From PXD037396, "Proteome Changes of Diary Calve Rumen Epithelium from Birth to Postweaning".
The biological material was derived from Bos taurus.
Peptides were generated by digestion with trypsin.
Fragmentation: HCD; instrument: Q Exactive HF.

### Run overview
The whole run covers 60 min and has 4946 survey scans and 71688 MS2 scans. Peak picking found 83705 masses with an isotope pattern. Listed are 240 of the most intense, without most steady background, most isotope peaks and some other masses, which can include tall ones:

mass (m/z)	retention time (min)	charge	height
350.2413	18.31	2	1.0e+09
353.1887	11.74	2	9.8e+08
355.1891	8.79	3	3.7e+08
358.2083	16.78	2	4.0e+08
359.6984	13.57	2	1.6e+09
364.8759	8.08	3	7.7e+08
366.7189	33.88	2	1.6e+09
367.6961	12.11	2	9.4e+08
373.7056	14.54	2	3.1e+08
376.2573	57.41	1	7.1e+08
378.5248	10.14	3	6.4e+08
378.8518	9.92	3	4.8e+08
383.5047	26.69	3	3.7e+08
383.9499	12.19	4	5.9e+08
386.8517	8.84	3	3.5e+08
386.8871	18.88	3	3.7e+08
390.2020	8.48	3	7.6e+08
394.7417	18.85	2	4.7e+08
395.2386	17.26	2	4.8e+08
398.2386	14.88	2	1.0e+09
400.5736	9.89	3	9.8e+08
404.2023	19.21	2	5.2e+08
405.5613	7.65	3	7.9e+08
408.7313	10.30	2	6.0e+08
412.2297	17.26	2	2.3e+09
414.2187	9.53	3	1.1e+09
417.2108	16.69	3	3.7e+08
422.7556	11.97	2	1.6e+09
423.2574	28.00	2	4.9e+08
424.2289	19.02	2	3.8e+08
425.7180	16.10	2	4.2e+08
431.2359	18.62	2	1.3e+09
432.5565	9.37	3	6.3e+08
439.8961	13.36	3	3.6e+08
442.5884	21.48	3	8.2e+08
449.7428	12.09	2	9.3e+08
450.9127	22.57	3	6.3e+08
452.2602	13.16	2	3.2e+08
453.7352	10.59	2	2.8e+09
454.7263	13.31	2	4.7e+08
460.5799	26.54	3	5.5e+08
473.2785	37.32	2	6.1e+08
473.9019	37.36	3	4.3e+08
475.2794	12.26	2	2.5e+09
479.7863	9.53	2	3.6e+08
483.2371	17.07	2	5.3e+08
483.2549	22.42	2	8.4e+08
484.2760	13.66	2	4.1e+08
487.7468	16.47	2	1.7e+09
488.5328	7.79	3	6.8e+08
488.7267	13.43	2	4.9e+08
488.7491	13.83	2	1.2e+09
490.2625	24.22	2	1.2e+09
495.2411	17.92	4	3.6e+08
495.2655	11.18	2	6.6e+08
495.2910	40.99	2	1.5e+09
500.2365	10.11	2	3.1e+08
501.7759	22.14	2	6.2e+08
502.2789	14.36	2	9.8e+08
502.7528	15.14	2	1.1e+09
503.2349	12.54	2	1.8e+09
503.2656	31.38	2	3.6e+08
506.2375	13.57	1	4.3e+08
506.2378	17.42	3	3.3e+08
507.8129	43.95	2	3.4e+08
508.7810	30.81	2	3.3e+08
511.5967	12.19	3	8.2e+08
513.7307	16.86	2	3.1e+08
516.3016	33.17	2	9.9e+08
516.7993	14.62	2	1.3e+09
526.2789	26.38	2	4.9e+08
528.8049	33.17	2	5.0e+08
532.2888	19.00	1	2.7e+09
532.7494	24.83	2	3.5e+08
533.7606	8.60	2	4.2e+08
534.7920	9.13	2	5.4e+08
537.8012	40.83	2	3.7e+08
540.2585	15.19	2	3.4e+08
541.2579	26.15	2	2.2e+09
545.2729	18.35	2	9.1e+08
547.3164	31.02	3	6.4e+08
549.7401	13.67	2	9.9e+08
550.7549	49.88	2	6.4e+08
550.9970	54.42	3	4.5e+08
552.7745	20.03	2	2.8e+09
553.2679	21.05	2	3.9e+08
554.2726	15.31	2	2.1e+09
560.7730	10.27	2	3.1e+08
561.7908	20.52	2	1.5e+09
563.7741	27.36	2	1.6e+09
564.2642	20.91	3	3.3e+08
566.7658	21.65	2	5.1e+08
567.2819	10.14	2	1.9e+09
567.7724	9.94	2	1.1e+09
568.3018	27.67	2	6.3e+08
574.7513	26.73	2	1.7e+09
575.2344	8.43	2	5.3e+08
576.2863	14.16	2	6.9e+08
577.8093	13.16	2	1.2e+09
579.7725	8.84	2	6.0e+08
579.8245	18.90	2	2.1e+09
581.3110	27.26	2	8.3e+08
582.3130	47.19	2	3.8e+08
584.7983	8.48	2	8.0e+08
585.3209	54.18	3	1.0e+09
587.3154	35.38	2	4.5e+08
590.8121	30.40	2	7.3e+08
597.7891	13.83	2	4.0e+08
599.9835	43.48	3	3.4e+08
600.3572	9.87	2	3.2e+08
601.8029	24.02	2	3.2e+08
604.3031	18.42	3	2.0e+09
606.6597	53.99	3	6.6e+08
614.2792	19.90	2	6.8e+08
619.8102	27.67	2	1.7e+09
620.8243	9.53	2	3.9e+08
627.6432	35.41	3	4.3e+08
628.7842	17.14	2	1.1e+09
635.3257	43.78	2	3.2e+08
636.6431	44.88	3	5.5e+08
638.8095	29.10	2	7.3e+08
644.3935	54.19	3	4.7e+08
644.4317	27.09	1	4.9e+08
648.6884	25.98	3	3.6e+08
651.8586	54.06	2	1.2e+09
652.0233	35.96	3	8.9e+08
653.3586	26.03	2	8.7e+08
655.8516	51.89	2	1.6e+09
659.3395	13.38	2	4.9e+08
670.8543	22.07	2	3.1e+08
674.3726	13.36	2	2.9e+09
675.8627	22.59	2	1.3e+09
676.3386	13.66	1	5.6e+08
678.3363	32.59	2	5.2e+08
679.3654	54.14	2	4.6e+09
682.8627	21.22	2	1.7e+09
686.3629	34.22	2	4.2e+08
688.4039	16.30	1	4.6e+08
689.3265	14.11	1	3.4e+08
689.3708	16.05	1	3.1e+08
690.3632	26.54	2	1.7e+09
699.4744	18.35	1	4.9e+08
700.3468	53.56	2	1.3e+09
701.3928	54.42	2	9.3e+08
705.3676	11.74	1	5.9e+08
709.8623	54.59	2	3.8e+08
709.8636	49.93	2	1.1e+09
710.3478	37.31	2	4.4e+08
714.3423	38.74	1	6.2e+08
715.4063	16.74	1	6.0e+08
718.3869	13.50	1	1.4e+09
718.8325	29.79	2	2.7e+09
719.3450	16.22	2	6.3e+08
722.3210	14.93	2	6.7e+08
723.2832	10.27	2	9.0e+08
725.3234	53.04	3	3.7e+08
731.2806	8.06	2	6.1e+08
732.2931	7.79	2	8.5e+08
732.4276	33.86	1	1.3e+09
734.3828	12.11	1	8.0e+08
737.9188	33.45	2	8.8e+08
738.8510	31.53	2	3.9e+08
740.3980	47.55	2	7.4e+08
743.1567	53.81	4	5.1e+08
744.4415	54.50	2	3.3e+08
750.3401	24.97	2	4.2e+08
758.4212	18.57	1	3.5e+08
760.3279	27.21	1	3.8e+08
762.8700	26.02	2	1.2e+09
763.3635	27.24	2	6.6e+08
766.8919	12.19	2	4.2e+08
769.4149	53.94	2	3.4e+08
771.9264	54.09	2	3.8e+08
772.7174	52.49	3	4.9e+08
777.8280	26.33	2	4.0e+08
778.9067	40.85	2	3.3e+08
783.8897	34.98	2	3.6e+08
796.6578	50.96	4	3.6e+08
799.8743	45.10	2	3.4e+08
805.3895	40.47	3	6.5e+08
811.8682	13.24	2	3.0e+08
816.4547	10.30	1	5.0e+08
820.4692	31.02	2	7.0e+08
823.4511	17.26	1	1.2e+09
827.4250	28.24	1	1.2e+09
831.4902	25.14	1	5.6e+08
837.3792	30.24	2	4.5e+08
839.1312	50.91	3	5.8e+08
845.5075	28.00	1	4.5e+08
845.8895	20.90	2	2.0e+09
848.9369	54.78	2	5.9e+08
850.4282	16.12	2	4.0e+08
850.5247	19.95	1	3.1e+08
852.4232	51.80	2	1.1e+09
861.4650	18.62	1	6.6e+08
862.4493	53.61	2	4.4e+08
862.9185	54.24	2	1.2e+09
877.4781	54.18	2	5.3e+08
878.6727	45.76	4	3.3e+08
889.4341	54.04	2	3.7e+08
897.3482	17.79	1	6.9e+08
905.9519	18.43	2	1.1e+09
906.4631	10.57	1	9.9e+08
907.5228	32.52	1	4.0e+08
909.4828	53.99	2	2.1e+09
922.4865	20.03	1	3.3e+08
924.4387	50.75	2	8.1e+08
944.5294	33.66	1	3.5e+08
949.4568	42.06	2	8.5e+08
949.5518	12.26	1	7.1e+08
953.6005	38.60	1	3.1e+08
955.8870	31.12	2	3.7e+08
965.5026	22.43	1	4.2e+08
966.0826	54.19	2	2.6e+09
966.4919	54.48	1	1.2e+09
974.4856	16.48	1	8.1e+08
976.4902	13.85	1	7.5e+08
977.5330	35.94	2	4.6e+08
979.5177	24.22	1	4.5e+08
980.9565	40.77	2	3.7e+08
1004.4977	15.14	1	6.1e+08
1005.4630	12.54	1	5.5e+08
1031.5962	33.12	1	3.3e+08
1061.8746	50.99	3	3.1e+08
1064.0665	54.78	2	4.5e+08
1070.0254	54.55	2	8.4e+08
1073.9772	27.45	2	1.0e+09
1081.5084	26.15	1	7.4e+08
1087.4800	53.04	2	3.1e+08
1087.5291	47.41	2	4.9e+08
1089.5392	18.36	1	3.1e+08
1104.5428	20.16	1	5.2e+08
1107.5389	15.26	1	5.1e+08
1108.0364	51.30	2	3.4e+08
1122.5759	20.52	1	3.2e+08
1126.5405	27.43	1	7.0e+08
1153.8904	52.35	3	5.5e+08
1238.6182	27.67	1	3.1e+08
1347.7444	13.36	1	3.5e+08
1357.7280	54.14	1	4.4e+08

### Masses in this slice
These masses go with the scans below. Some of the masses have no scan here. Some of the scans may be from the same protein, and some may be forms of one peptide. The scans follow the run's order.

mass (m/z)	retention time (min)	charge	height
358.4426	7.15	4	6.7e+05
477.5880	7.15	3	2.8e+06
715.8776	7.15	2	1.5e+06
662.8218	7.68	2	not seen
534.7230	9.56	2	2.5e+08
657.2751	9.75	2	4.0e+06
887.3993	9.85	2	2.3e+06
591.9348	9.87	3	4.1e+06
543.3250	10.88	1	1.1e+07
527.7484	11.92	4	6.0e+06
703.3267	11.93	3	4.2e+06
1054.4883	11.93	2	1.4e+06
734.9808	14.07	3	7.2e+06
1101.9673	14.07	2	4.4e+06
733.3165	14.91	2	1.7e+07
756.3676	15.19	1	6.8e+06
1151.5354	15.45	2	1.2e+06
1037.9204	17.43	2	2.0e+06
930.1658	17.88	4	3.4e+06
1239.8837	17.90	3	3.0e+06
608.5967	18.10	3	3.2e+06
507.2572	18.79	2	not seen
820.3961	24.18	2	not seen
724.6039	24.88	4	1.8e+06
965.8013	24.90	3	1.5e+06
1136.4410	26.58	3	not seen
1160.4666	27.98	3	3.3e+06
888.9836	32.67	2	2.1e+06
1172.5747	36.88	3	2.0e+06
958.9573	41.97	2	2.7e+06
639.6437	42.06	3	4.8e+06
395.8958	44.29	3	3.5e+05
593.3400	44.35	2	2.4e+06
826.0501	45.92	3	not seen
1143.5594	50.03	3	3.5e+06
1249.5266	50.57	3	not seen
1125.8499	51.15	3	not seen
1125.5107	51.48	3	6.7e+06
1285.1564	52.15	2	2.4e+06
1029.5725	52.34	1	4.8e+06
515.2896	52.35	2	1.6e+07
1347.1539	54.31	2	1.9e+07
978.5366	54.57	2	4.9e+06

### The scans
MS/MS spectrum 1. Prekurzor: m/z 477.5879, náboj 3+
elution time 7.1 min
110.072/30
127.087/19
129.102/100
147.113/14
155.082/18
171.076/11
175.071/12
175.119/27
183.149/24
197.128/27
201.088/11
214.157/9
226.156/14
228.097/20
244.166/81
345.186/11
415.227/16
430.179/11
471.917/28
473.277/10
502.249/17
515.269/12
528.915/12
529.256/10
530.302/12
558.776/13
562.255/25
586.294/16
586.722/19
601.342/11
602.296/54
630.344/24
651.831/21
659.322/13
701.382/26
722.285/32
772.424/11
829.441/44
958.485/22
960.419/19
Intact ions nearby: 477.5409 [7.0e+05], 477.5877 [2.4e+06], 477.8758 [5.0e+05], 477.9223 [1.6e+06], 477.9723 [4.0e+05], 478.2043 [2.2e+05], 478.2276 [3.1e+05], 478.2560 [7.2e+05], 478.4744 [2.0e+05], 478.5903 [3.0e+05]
Candidates, best first:
* KVSSAEGAAKEEPK, probability 99%
Ion assignments: y1-H2O at 129.10, y2 at 244.17, y12++ at 602.30, y8 at 829.44, p-NH3+++ at 471.92, y6 at 701.38, y5 at 630.34, y9 at 958.49, y13++ at 651.83, y4 at 502.25, y8++ at 415.23, y2-H2O at 226.16, y1 at 147.11, y11++ at 558.78, y10++ at 515.27, int. SS at 175.07, int. AE at 201.09, y7 at 772.42, b5 at 473.28

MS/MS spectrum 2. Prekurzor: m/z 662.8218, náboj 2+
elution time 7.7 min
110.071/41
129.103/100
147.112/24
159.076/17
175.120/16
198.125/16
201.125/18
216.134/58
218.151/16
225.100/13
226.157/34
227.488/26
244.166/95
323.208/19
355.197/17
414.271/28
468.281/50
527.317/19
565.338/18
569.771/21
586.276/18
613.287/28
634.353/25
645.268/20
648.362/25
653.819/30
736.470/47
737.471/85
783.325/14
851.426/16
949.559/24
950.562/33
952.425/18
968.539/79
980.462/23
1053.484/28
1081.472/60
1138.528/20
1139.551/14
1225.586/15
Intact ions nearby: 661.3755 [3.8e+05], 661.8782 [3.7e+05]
Candidates, best first:
* VSSAEGAAKEEPK with a sodium ion in place of a proton (+21.982 Da) (unlocalised), probability 90%
Ion assignments: y1-H2O at 129.10, y2 at 244.17, b11 at 1081.47, p-H2O++ at 653.82, a11 at 1053.48, y12++ at 613.29, y1 at 147.11, y9 at 980.46, y11++ at 569.77, y11 at 1138.53, y8 at 851.43, y12 at 1225.59

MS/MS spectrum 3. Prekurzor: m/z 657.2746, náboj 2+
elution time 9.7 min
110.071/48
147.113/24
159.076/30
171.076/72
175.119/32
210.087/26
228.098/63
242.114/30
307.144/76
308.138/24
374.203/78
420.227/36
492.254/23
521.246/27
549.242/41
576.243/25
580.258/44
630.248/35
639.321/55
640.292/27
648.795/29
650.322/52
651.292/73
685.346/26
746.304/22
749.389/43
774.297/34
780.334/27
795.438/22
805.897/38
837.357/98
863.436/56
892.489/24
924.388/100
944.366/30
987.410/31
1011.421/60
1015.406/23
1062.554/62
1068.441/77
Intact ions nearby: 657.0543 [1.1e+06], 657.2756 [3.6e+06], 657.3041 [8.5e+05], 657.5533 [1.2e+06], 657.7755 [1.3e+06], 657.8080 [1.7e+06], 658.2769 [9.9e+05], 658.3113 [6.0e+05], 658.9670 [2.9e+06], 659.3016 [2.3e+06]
Candidates, best first:
* GSTGSSGEAC(+57.02)LC(+57.02)K, probability 99%
Ion assignments: y8 at 924.39, y7 at 837.36, y10 at 1068.44, y2 at 307.14, y5 at 651.29, b3-H2O at 228.10, y9 at 1011.42, y4 at 580.26, y3 at 420.23, int. TG at 159.08, y6 at 780.33, y11-H2O++ at 576.24, y1 at 147.11

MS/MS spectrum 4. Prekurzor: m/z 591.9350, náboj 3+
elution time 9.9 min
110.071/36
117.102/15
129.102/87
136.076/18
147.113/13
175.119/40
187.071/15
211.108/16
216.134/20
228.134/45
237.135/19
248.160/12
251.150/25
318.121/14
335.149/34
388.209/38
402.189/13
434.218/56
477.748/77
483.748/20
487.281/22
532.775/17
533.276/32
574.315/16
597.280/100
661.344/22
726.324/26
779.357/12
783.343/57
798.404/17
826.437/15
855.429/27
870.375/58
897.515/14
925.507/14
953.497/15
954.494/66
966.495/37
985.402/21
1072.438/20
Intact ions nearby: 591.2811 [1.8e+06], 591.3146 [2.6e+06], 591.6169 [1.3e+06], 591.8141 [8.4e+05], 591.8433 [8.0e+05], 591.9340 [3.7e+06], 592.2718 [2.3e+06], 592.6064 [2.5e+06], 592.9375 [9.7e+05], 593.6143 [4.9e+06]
Candidates, best first:
* LHHVSQSDSGEYVC(+57.02)R, probability 99%
Ion assignments: y4 at 597.28, y7 at 870.38, y6 at 783.34, y3 at 434.22, y1 at 175.12, b3 at 388.21, imm. H at 110.07, y2 at 335.15, y5 at 726.32, b2 at 251.15, b4 at 487.28, y8 at 985.40, y9 at 1072.44, int. HV at 237.14, imm. Y at 136.08, int. GE at 187.07, y2-NH3 at 318.12

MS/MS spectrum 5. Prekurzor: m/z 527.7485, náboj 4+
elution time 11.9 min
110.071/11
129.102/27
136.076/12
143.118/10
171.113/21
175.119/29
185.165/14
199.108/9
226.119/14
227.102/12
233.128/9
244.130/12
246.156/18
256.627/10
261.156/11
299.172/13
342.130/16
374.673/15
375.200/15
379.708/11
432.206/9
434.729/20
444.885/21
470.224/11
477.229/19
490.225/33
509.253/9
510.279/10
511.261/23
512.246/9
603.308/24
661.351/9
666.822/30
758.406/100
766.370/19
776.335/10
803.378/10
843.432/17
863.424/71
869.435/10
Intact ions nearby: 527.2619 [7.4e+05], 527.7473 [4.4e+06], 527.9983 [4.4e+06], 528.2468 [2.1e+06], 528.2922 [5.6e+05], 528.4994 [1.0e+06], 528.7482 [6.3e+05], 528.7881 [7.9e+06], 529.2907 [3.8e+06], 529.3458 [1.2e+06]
Candidates, best first:
* KREDC(+57.02)SPEDKPYIDEAR, probability 99%
Ion assignments: y7 at 863.42, y4 at 490.23, y11++ at 666.82, y1 at 175.12, y5 at 603.31, b4-H2O at 511.26, y11+++ at 444.89, y6 at 766.37, y2 at 246.16, int. PED at 342.13, y3 at 375.20, int. DK at 244.13, imm. Y at 136.08, int. PE at 227.10, int. PEDK at 470.22, b6 at 776.34, b4-NH3++ at 256.63, int. PE-CO at 199.11, b4-NH3 at 512.25

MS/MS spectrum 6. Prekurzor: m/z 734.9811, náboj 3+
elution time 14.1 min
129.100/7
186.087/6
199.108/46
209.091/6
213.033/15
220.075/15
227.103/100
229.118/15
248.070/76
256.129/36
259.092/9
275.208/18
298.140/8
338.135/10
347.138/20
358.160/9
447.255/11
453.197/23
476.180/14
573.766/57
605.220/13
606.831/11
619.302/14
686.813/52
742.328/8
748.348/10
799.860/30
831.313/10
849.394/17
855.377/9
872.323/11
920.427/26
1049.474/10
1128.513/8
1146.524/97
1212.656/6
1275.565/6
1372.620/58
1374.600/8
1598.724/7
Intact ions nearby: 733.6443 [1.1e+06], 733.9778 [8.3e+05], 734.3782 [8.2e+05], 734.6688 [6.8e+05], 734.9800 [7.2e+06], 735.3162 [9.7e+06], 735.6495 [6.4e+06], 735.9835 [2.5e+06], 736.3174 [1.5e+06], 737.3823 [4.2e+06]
Candidates, best first:
* SC(+57.02)VEEPEPEPEATEGDGDKK, probability 99%
Ion assignments: int. EP at 227.10, y11 at 1146.52, b2 at 248.07, y13 at 1372.62, y11++ at 573.77, y13++ at 686.81, int. EP-CO at 199.11, y15++ at 799.86, y9 at 920.43, int. EPEP at 453.20, b3 at 347.14, y2 at 275.21, y8 at 849.39, a2 at 220.08, int. VE at 229.12, b4 at 476.18, y6 at 619.30, b5 at 605.22, y4 at 447.26, b7 at 831.31, y7 at 748.35, y10 at 1049.47, y16-H2O++ at 855.38, int. VEE at 358.16, int. EE at 259.09, y11-H2O at 1128.51, int. PEA at 298.14, y14-H2O++ at 742.33, y15 at 1598.72, y12 at 1275.57, int. EP-H2O at 209.09

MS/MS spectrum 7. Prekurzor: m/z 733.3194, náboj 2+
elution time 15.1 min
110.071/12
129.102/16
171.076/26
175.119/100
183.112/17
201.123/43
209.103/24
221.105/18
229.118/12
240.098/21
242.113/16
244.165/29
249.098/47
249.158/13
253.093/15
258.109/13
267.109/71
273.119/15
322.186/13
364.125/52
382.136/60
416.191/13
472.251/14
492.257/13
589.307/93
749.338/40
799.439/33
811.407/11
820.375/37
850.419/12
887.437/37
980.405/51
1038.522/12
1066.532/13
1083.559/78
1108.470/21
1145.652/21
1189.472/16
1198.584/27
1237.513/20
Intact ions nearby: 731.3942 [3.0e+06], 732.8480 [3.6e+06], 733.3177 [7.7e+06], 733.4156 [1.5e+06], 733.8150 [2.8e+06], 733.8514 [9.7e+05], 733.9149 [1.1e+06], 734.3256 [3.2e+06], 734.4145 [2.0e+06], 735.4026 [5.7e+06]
Candidates, best first:
* EVEQC(+57.02)AC(+57.02)PPGYR, probability 90%
Ion assignments: y1 at 175.12, y5 at 589.31, y8 at 980.41, a2 at 201.12, y6 at 749.34, y7 at 820.38, y9 at 1108.47, y10 at 1237.51, y4 at 492.26, b2 at 229.12

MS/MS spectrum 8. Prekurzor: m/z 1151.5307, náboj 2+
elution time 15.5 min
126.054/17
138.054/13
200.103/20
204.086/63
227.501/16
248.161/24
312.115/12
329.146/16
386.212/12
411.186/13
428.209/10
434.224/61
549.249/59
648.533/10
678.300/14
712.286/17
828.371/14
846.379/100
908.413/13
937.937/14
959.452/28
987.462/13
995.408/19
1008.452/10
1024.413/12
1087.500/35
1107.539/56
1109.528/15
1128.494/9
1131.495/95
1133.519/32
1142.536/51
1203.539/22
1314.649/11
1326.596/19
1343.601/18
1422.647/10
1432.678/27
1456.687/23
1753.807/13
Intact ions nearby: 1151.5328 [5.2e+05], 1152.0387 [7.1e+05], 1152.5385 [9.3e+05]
Candidates, best first:
* QAEVANQETKEDLPAEN(+0.98)GETK, probability 99%
Ion assignments: y8 at 846.38, y4 at 434.22, y5 at 549.25, p-H2O++ at 1142.54, y20++ at 1087.50, y9 at 959.45, y13 at 1432.68, y2 at 248.16, b13 at 1456.69, y11 at 1203.54, b2 at 200.10, b12-NH3 at 1326.60, b12 at 1343.60, b3 at 329.15, y6 at 678.30, y17++ at 937.94, y8-H2O at 828.37, b16 at 1753.81, b4-NH3 at 411.19, y18++ at 987.46, b3-NH3 at 312.12, b4 at 428.21

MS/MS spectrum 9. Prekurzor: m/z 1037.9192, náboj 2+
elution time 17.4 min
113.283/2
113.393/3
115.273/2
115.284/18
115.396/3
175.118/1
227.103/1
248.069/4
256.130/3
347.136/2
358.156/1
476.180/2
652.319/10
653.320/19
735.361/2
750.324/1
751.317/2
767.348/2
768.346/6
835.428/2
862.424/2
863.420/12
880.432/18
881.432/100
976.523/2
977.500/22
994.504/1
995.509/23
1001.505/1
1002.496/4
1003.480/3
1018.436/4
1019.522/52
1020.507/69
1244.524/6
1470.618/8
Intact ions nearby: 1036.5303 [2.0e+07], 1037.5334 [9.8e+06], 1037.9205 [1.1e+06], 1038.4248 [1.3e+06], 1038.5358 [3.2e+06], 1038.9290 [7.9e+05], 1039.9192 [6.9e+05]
Against scan 6, the neutral mass is about 128.10 Da lighter. Recurring here: that scan's b2, b3 and b4. Shifted by that mass: scan 6's y11 to 1018.44 (y10 here), y13 to 1244.52 (y12 here), y15 to 1470.62 (y14 here).
Candidates, best first:
* SC(+57.02)VEEPEPEPEATEGDGDK, probability 90%
Ion assignments: y14 at 1470.62, y12 at 1244.52, y10 at 1018.44, b2 at 248.07, b3 at 347.14, b4 at 476.18

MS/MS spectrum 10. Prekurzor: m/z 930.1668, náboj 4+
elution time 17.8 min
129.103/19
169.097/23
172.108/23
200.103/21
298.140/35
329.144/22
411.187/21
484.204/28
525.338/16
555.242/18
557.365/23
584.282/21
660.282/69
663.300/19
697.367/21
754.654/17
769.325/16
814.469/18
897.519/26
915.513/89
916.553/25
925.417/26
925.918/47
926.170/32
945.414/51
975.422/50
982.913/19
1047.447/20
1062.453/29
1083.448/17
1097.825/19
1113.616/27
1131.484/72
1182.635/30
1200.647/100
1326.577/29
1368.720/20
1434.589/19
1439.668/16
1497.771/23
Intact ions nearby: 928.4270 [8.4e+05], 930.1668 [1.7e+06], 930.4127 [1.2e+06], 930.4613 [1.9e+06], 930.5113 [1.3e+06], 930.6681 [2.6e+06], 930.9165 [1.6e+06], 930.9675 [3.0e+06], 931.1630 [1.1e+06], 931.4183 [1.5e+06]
Candidates, best first:
* QAEVANQETKEDLPAEN(+0.98)GETKNEESPASDEAEEK, probability 80%
Ion assignments: y21++ at 1131.48, y9 at 975.42, p-NH3++++ at 925.92, int. PAE at 298.14, p-NH3++++ M+1 at 926.17, b12-NH3 at 1326.58, y10 at 1062.45, y17++ at 925.42, a2 at 172.11, b3 at 329.14, b4-NH3 at 411.19, b2 at 200.10, y19++ at 1047.45, y18++ at 982.91, y13 at 1434.59, b12-H2O++ at 663.30, y1-H2O at 129.10, y15+++ at 555.24, y21+++ at 754.65, b13-NH3 at 1439.67

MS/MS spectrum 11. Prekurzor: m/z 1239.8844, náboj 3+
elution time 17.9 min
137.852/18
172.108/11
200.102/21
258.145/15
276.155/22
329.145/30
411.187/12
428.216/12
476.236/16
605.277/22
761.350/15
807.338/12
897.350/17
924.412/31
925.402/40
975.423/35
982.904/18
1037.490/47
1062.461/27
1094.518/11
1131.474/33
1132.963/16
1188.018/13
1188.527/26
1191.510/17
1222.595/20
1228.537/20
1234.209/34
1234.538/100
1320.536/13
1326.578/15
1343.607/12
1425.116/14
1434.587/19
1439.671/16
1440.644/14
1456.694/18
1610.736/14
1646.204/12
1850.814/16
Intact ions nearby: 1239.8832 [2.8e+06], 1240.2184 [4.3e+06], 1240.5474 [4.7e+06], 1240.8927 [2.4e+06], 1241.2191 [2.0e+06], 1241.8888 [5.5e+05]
Against scan 8, the neutral mass is about 1415.58 Da heavier. The peaks in common include that scan's b2, b3, b4, b12 and b13.
Candidates, best first:
* QAEVANQETKEDLPAEN(+0.98)GETKNEESPASDEAEEK, probability 90%
Ion assignments: p-NH3+++ M+1 at 1234.54, y17++ at 925.40, y9 at 975.42, p-NH3+++ at 1234.21, y21++ at 1131.47, b3 at 329.15, y10 at 1062.46, y22++ M+1 at 1188.53, y2 at 276.16, y5 at 605.28, b2 at 200.10, y13 at 1434.59, b13 at 1456.69, y18++ at 982.90, y11 at 1191.51, y4 at 476.24, b13-NH3 at 1439.67, b17-H2O at 1850.81, y2-H2O at 258.15, b12-NH3 at 1326.58, y22++ at 1188.02, y12 at 1320.54, b12 at 1343.61, b4-NH3 at 411.19, b4 at 428.22, y7 at 807.34, a2 at 172.11

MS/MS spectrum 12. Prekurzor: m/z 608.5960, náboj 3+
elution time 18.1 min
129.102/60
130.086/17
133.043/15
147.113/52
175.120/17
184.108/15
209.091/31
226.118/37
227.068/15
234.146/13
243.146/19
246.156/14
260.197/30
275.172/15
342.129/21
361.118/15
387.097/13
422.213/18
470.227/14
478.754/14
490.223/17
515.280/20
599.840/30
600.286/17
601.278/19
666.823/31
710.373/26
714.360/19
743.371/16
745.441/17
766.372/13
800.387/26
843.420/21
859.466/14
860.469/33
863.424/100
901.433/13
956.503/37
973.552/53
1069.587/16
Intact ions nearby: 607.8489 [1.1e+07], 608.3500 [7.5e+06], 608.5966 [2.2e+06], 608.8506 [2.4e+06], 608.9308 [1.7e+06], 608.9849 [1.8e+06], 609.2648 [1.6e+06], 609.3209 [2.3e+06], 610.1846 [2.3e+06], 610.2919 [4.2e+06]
Relative to scan 5, this peptide measures about 284.20 Da lighter. Shared peaks include that scan's y1, y2, y4, y6, y7 and y11++.
Candidates, best first:
* EDC(+57.02)SPEDKPYIDEAR, probability 90%
Ion assignments: y7 at 863.42, y11++ at 666.82, int. PED at 342.13, y1 at 175.12, y4 at 490.22, imm. C(cam) at 133.04, b2-H2O at 227.07, y2 at 246.16, int. PEDK at 470.23, y6 at 766.37, b3-H2O at 387.10

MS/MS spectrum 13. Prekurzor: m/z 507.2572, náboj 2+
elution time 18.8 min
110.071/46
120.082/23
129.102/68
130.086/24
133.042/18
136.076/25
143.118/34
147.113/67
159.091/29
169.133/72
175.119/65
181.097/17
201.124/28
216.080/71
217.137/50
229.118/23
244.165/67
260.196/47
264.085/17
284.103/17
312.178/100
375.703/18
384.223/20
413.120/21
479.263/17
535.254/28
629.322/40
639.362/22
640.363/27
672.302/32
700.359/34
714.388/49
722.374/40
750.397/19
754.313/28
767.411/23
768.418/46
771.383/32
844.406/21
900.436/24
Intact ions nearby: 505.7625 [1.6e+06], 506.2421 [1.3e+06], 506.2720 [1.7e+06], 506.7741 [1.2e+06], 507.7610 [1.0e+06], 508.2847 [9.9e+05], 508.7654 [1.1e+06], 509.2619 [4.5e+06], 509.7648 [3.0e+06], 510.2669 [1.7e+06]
Candidates, best first:
* LDIHC(+57.02)DLK, probability 99%
Ion assignments: y1-H2O at 129.10, y1 at 147.11, y2 at 260.20, imm. H at 110.07, a2 at 201.12, y4 at 535.25, b6 at 754.31, y1-NH3 at 130.09, y7 at 900.44, b2 at 229.12, imm. C(cam) at 133.04, b4 at 479.26

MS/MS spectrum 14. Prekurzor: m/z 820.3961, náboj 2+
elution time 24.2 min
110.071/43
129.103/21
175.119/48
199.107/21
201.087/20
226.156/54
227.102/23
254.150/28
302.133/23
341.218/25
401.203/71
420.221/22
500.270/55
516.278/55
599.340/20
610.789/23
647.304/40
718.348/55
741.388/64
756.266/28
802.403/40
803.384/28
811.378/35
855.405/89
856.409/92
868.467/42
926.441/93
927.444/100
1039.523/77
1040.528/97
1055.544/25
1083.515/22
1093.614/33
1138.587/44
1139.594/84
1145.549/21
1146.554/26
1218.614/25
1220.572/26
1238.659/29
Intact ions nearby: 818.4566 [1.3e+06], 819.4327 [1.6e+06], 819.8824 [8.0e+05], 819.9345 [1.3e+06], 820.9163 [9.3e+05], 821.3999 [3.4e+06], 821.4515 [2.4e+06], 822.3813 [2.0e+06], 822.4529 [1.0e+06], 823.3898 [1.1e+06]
Candidates, best first:
* C(+39.99)SATGSPKPTIHWSK, probability 35%
Ion assignments: imm. H at 110.07, y7 at 868.47, y9 at 1093.61, b12 at 1220.57, b12++ at 610.79, y3 at 420.22, b11 at 1083.52, y1-H2O at 129.10

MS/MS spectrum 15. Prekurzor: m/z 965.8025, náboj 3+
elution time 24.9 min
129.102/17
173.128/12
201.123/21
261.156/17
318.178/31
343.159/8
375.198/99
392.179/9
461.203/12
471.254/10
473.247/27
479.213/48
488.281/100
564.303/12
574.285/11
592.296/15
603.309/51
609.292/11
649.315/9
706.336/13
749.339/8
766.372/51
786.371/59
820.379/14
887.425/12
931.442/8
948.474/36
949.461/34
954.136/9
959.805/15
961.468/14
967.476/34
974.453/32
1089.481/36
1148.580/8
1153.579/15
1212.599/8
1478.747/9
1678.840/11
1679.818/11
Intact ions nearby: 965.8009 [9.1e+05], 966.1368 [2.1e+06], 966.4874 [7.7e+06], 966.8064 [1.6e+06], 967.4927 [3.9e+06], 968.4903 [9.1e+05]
Candidates, best first:
* EGATLEGERPLPVEAEKN(+0.98)STPSEPGSGR, probability 90%
Ion assignments: y8 at 786.37, y10-NH3++ at 479.21, y11 at 1089.48, y10 at 974.45, y5 at 473.25, p-H2O+++ at 959.81, b11 at 1153.58, b18++ at 961.47, y9 at 887.43, y12++ at 609.29, b16 at 1678.84, b14 at 1478.75, y23++ at 1212.60

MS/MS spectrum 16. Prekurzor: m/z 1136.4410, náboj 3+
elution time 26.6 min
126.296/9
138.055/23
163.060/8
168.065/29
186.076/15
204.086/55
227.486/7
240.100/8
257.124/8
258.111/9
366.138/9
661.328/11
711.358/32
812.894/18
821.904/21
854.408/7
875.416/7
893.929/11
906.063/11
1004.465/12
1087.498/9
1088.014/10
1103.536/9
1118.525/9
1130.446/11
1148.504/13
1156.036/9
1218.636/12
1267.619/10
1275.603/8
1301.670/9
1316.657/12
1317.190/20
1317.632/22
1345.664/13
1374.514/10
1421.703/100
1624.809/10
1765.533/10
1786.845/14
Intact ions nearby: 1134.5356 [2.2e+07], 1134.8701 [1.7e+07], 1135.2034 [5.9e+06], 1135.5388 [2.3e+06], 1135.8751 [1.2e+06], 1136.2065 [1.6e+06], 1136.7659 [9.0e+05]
Candidates, best first:
* C(+39.99)DGDFDC(+57.02)EDHTDEADC(+57.02)PVKRPEDVC(+57.02)GPTK, probability 35%
Ion assignments: y14++ at 821.90, y14-H2O++ at 812.89, y6 at 661.33, p-H2O+++ at 1130.45, y14-H2O at 1624.81, b15 at 1765.53, y19++ at 1087.50, y20++ at 1156.04

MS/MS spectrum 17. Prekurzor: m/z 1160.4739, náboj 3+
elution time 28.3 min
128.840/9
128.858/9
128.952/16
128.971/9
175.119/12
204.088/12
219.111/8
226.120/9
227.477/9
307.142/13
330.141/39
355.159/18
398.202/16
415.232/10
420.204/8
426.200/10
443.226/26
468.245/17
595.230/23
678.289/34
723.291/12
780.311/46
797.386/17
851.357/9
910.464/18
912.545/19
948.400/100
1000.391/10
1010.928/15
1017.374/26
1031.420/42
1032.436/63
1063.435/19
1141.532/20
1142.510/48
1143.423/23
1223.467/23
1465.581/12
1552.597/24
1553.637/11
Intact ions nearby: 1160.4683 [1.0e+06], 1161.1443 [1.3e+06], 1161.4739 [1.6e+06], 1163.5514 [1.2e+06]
Candidates, best first:
* SGGQLPEQIGC(+57.02)GC(+57.02)DPQGSVSNQC(+57.02)DPAGQC(+57.02)QC(+57.02)K, probability 90%
Ion assignments: y8 at 948.40, y6 at 780.31, b4 at 330.14, b5 at 443.23, y13 at 1552.60, y4 at 595.23, y10 at 1223.47, y9 at 1063.44, int. PEQ at 355.16, b9 at 910.46, b8 at 797.39, int. QLPE at 468.25, y18++ at 1010.93, y2 at 307.14, y5 at 723.29, y12 at 1465.58, a5 at 415.23, b5-NH3 at 426.20, int. PQ at 226.12, y7 at 851.36

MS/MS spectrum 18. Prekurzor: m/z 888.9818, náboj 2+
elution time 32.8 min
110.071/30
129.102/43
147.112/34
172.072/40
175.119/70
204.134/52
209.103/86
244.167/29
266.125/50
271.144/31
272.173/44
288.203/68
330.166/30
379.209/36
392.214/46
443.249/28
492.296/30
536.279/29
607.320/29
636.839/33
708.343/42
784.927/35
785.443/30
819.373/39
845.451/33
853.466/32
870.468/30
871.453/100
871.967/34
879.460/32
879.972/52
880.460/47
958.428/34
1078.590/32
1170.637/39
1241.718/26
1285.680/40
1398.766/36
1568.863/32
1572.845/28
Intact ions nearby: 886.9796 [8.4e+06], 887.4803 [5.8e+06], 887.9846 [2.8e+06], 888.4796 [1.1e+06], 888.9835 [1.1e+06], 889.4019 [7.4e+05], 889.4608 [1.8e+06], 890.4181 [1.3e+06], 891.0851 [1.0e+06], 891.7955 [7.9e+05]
Candidates, best first:
* AHGLLDSHTVLQISSAK, probability 99%
Ion assignments: b2 at 209.10, p-H2O++ at 879.97, b3 at 266.13, y4 at 392.21, y1-H2O at 129.10, y12 at 1285.68, y11 at 1170.64, y13 at 1398.77, b4 at 379.21, y1 at 147.11, b12++ at 636.84, y16++ at 853.47, y15 at 1568.86, b5 at 492.30, imm. H at 110.07, b6 at 607.32

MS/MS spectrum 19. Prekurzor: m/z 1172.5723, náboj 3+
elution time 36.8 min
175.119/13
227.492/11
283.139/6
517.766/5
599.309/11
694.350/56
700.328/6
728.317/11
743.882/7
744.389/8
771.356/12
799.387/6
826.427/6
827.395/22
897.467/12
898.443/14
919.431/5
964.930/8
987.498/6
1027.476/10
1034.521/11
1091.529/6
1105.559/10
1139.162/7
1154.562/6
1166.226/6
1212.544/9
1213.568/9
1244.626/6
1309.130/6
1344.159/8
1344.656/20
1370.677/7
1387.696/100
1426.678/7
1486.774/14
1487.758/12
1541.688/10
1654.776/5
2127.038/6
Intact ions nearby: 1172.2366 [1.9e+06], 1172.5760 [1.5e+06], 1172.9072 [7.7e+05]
Candidates, best first:
* IESSSSHVAEGQTLDLNC(+57.02)LVSGQPHAQVTWHK, probability 90%
Ion assignments: b8 at 827.40, b9 at 898.44, b15++ at 771.36, b7 at 728.32, b15 at 1541.69, b10 at 1027.48, b12 at 1212.54, b18++ at 964.93, b14 at 1426.68, a8 at 799.39, a7 at 700.33, int. GQP at 283.14, b16 at 1654.78

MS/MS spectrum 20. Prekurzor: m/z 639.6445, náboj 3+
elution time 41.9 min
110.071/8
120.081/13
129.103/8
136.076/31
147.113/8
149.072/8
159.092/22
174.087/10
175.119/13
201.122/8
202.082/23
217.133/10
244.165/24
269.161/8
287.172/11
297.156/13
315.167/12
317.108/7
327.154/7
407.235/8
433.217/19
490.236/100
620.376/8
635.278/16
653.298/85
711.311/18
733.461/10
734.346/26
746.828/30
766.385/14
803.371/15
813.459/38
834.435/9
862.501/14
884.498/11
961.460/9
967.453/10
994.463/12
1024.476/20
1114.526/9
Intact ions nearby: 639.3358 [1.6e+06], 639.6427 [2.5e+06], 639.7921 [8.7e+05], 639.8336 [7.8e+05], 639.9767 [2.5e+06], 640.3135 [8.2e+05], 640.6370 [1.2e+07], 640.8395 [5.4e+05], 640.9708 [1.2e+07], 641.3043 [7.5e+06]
Candidates, best first:
* WMQAC(+57.02)ENLAPFHTALK, probability 60%
Ion assignments: y7 at 813.46, imm. W at 159.09, imm. F at 120.08, y8 at 884.50, y1 at 147.11, imm. H at 110.07, y1-H2O at 129.10, y7++ at 407.24

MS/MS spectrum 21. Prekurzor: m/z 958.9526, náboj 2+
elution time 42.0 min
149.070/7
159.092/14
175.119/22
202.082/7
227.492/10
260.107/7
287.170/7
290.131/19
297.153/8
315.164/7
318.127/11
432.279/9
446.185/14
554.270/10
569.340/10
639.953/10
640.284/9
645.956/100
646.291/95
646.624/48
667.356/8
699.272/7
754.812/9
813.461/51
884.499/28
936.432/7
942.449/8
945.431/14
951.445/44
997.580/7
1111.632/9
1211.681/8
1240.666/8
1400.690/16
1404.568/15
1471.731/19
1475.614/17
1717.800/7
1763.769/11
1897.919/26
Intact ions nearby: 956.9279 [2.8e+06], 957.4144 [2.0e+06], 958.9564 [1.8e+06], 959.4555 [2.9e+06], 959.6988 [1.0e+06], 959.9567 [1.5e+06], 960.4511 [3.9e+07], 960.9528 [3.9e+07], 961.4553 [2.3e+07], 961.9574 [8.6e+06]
Candidates, best first:
* WMQAC(+57.02)ENLAPFHTALK, probability 90%
Ion assignments: y7 at 813.46, y8 at 884.50, a2 at 290.13, y13 at 1471.73, y12 at 1400.69, imm. W at 159.09, b3 at 446.19, b2 at 318.13, y5 at 569.34, int. PFHTA at 554.27, y10 at 1111.63, y4 at 432.28, y11 at 1240.67, int. PFHTAL at 667.36, y9 at 997.58

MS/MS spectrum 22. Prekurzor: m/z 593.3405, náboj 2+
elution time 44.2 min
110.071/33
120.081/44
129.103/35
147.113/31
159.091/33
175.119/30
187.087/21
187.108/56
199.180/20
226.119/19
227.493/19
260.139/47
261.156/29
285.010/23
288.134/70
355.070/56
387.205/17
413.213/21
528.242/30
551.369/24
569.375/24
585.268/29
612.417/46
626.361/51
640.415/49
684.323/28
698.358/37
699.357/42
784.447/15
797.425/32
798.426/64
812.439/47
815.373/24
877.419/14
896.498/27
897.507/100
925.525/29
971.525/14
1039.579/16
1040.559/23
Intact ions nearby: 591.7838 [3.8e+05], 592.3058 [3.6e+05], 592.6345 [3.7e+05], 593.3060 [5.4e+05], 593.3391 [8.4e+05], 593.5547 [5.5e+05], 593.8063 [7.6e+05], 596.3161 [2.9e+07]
Candidates, best first:
* RNLLEWLNK, probability 95%
Ion assignments: b5 at 626.36, b6 at 812.44, y1-H2O at 129.10, imm. W at 159.09, y1 at 147.11, y2 at 261.16, b7 at 925.53, b8 at 1039.58, a6 at 784.45

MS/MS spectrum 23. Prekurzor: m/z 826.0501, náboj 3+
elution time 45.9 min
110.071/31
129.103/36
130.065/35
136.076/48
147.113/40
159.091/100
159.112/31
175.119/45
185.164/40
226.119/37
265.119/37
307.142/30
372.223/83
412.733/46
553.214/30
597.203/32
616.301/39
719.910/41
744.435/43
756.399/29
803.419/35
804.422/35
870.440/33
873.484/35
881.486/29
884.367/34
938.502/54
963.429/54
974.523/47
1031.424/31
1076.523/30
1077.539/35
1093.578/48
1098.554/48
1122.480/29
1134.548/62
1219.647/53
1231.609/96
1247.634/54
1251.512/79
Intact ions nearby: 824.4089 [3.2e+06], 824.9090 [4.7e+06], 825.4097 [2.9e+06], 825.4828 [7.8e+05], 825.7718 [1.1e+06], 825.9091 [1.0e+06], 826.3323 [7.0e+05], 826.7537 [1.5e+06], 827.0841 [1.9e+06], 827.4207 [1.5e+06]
Candidates, best first:
* C(+39.99)SATGHPMPSLEWTGGPGGQLPQK, probability 35%
Ion assignments: imm. W at 159.09, y3 at 372.22, b12 at 1251.51, y10 at 938.50, y8++ at 412.73, y1 at 147.11, y1-H2O at 129.10, b6 at 597.20, imm. H at 110.07, y9 at 881.49, b11 at 1122.48

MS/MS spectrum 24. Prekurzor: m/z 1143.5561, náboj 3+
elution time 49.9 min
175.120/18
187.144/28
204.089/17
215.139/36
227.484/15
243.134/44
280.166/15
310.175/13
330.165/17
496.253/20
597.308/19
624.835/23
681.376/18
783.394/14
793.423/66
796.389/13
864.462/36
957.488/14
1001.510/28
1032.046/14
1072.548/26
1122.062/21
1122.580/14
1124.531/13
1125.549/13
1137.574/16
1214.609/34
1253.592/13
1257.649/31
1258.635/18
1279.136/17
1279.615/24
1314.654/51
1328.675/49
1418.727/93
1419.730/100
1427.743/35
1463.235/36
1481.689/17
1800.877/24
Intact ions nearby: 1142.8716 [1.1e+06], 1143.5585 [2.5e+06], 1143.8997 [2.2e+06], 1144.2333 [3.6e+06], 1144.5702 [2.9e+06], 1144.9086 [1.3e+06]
Candidates, best first:
* IESSSPTVAEGQTLDLNC(+57.02)VVAGQAHAPVTWYK, probability 99%
Ion assignments: y6 at 793.42, y24++ at 1314.65, y12 at 1328.68, b2 at 243.13, a2 at 215.14, y7 at 864.46, y27++ at 1463.24, y13 at 1427.74, y22++ at 1214.61, y11 at 1257.65, y8 at 1001.51, y9 at 1072.55, y16 at 1800.88, y20++ at 1122.06, y3 at 496.25, y4 at 597.31, y23++ at 1279.14, b3 at 330.17, p-H2O+++ at 1137.57, b8-H2O at 783.39, y17++ at 957.49, y2 at 310.18

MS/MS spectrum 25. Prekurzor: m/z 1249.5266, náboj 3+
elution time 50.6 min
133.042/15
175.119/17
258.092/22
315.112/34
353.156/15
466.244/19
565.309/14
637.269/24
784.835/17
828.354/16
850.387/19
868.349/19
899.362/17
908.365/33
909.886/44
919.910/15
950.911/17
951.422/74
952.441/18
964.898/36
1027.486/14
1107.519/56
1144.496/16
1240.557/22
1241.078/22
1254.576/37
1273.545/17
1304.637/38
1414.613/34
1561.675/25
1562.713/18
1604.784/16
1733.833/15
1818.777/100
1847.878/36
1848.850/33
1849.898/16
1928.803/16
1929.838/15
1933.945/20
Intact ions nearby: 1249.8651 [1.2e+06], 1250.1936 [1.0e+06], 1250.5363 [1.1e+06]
Candidates, best first:
* GPC(+57.02)PDGHFYLEHSASC(+57.02)LPC(+57.02)FC(+57.02)FGVTNVC(+57.02)QSSR, probability 99%
Ion assignments: y15 at 1818.78, y8 at 951.42, y10 at 1107.52, y15++ at 909.89, y11 at 1254.58, b17++ at 964.90, y12 at 1414.61, b3 at 315.11, b16++ at 908.37, y13 at 1561.68, y5 at 637.27, int. PC(+57.02) at 258.09, y7 at 850.39, b8 at 868.35, b16-H2O++ at 899.36, b14++ at 784.84, y1 at 175.12, b11 at 1273.55, b10 at 1144.50, b17 at 1928.80, b15++ at 828.35, imm. C(cam) at 133.04

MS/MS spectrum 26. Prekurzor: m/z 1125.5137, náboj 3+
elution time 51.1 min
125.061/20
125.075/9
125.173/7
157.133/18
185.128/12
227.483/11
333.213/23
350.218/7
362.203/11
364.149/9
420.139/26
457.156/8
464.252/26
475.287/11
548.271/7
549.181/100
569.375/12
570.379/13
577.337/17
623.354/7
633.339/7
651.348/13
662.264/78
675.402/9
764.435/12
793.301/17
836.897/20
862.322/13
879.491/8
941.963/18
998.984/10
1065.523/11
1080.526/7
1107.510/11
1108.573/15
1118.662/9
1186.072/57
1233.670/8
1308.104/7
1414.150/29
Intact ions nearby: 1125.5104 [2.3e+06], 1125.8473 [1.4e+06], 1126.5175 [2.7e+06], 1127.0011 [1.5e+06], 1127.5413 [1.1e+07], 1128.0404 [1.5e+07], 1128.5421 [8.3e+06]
Candidates, best first:
* AIFDTPDEDPNYNPLPEERPGGFAWGEGQR, probability 90%
Ion assignments: y21++ at 1186.07, y25++ at 1414.15, y15++ at 836.90, y17++ at 941.96, a2 at 157.13, b2 at 185.13, b19++ at 1107.51, y18++ at 998.98, int. FDT at 364.15, int. PDED at 457.16, b5 at 548.27, y19++ at 1080.53, y23++ at 1308.10

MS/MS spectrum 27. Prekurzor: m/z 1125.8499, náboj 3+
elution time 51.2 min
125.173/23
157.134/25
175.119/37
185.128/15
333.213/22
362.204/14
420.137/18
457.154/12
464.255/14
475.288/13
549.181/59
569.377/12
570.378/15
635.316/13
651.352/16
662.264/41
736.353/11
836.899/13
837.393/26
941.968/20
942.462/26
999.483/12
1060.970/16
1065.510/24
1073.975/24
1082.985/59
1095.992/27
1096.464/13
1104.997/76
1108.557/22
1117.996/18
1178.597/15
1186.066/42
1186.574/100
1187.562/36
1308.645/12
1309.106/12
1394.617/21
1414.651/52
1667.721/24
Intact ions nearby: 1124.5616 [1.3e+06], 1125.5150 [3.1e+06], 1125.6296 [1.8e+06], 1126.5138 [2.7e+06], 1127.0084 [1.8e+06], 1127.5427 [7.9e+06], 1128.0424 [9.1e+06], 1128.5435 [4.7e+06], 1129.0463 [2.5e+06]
Candidates, best first: none found

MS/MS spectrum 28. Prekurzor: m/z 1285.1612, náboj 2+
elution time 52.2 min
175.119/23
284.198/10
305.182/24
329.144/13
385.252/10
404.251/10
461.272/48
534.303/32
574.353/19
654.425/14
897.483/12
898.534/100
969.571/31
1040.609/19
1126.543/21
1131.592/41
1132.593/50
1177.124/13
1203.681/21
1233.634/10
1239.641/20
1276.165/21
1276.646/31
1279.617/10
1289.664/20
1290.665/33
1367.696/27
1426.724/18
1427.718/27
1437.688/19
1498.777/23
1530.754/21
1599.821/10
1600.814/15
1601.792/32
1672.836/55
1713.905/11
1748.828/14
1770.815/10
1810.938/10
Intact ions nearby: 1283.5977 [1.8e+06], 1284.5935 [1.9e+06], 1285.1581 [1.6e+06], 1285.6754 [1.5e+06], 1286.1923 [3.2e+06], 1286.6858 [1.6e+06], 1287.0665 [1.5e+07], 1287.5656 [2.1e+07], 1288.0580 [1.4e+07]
Candidates, best first:
* AGEAVQLQ(+0.98)C(+57.02)LAHGTPPLTFQWSR picked at isotope +1, probability 30%
* AGEAVQ(+0.98)LQC(+57.02)LAHGTPPLTFQWSR picked at isotope +1, probability 20%
* AGEAVQLQC(+57.02)LAHGTPPLTFQWSR picked at isotope +2, probability 5%
Ion assignments (top candidate): y9 M+1 at 1132.59, y9 at 1131.59, y11 M+1 at 1290.67, y12 M+1 at 1427.72, y1 at 175.12, y11 at 1289.66, b14 at 1437.69, y12 at 1426.72, b4 at 329.14, b12 at 1279.62

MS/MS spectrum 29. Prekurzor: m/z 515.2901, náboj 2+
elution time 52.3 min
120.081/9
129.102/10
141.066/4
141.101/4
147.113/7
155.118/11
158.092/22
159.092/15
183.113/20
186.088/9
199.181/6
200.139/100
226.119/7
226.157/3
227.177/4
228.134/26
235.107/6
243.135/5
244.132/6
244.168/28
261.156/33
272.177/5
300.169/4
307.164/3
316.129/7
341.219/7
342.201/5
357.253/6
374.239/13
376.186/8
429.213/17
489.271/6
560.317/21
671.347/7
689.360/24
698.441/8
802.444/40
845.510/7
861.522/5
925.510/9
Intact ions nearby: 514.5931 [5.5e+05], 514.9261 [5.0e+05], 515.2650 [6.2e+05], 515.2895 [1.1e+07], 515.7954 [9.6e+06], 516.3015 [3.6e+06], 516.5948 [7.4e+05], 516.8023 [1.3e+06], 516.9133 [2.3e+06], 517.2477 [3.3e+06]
Candidates, best first:
* NLLEWLNK, probability 99%
Ion assignments: a2 at 200.14, y6 at 802.44, y2 at 261.16, b2 at 228.13, y5 at 689.36, y4 at 560.32, int. LEW at 429.21, imm. W at 159.09, y3 at 374.24, y1-H2O at 129.10, y5-H2O at 671.35, b3 at 341.22, y1 at 147.11, int. EW at 316.13, int. LL-CO at 199.18, y2-NH3 at 244.13, int. LE at 243.14, int. WL-CO at 272.18, int. LL at 227.18, int. WL at 300.17

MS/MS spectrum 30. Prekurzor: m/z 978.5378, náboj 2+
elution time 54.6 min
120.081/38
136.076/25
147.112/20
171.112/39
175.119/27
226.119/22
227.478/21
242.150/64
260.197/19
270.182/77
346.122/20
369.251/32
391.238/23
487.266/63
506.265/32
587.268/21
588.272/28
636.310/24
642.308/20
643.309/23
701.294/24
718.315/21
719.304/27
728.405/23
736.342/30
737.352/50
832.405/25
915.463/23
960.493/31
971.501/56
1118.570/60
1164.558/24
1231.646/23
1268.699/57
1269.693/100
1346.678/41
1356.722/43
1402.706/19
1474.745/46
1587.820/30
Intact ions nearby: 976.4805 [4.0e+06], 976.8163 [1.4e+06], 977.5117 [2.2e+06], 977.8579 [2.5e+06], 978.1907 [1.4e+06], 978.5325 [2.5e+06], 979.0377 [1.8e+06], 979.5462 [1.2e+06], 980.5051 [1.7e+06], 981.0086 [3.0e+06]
Candidates, best first:
* AVVVIQDIFGWQLPNTR, probability 99%
Ion assignments: b3 at 270.18, int. IQ at 242.15, y4 at 487.27, y9 at 1118.57, y8 at 971.50, y12 at 1474.75, b12 at 1356.72, y11 at 1346.68, b2 at 171.11, imm. F at 120.08, b4 at 369.25, y13 at 1587.82, y1 at 175.12, y10 at 1231.65, y6 at 728.41

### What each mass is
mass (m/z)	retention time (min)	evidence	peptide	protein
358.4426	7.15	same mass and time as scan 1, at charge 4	KVSSAEGAAKEEPK	HMGN1
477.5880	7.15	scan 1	KVSSAEGAAKEEPK	HMGN1
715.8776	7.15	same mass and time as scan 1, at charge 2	KVSSAEGAAKEEPK	HMGN1
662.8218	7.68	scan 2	VSSAEGAAKEEPK plus a sodium ion in place of a proton (+21.982 Da), site not determined	HMGN1
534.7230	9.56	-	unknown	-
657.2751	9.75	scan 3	GSTGSSGEAC(+57.02)LC(+57.02)K	HSPG2
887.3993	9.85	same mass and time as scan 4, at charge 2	LHHVSQSDSGEYVC(+57.02)R	HSPG2
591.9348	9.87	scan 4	LHHVSQSDSGEYVC(+57.02)R	HSPG2
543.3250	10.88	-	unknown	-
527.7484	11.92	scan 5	KREDC(+57.02)SPEDKPYIDEAR	CMBL
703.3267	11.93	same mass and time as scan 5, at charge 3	KREDC(+57.02)SPEDKPYIDEAR	CMBL
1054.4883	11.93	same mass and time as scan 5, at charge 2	KREDC(+57.02)SPEDKPYIDEAR	CMBL
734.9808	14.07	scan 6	SC(+57.02)VEEPEPEPEATEGDGDKK	HDGF
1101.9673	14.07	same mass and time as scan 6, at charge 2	SC(+57.02)VEEPEPEPEATEGDGDKK	HDGF
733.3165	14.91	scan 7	EVEQC(+57.02)AC(+57.02)PPGYR	HSPG2
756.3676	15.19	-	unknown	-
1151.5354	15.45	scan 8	QAEVANQETKEDLPAEN(+0.98)GETK	HMGN1
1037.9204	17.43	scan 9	SC(+57.02)VEEPEPEPEATEGDGDK	HDGF
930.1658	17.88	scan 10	QAEVANQETKEDLPAEN(+0.98)GETKNEESPASDEAEEK (uncertain)	HMGN1, if the peptide is right
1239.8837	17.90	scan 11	QAEVANQETKEDLPAEN(+0.98)GETKNEESPASDEAEEK	HMGN1
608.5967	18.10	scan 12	EDC(+57.02)SPEDKPYIDEAR	CMBL
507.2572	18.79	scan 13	LDIHC(+57.02)DLK	ATE1
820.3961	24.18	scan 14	C(+39.99)SATGSPKPTIHWSK (only a guess)	HSPG2, if the peptide is right
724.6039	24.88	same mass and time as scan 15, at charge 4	EGATLEGERPLPVEAEKN(+0.98)STPSEPGSGR	HDGF
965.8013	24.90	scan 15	EGATLEGERPLPVEAEKN(+0.98)STPSEPGSGR	HDGF
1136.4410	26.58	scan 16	C(+39.99)DGDFDC(+57.02)EDHTDEADC(+57.02)PVKRPEDVC(+57.02)GPTK (only a guess)	HSPG2, if the peptide is right
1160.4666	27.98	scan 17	SGGQLPEQIGC(+57.02)GC(+57.02)DPQGSVSNQC(+57.02)DPAGQC(+57.02)QC(+57.02)K	HSPG2
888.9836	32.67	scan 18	AHGLLDSHTVLQISSAK	HSPG2
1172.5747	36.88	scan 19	IESSSSHVAEGQTLDLNC(+57.02)LVSGQPHAQVTWHK	HSPG2
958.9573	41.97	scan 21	WMQAC(+57.02)ENLAPFHTALK	AIMP2
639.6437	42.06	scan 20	WMQAC(+57.02)ENLAPFHTALK (uncertain)	AIMP2, if the peptide is right
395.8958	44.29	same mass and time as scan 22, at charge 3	RNLLEWLNK	CMBL
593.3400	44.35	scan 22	RNLLEWLNK	CMBL
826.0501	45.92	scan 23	C(+39.99)SATGHPMPSLEWTGGPGGQLPQK (only a guess)	HSPG2, if the peptide is right
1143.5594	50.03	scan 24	IESSSPTVAEGQTLDLNC(+57.02)VVAGQAHAPVTWYK	HSPG2
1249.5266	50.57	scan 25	GPC(+57.02)PDGHFYLEHSASC(+57.02)LPC(+57.02)FC(+57.02)FGVTNVC(+57.02)QSSR	HSPG2
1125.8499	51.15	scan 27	unknown	-
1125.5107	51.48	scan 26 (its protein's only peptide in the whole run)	AIFDTPDEDPNYNPLPEERPGGFAWGEGQR	DERL2 (rests on one peptide)
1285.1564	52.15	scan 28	AGEAVQLQ(+0.98)C(+57.02)LAHGTPPLTFQWSR picked at isotope +1 (only a guess)	HSPG2, if the peptide is right
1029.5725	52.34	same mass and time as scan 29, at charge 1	NLLEWLNK	CMBL
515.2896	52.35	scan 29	NLLEWLNK	CMBL
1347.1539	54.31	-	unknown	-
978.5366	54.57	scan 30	AVVVIQDIFGWQLPNTR	CMBL

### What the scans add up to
- Scans 1, 2, 8 and 11: 4 peptides of Non-histone chromosomal protein HMG-14 (HMGN1, P02316). These scans cover residues 5-18 and 63-96 of its 101 residues. Scan 10 may belong here too.
- Scans 3, 4, 7, 17, 18, 19, 24 and 25: 8 peptides of Basement membrane-specific heparan sulfate proteoglycan core protein (HSPG2, A0AAA9TDR0). These scans cover residues 504-535, 884-896, 1123-1134, 1267-1298, 2260-2291, 2452-2483, 2989-3003 and 3170-3186 of its 4401 residues. Scans 14, 16, 23 and 28 may belong here too.
- Scans 5, 12, 22, 29 and 30: 5 peptides of Carboxymethylenebutenolidase homolog (CMBL, F1N2I5). These scans cover residues 44-60 and 218-243 of its 245 residues.
- Scans 6, 9 and 15: 3 peptides of Hepatoma-derived growth factor (HDGF, Q9XSK7). These scans cover residues 107-126 and 181-208 of its 239 residues.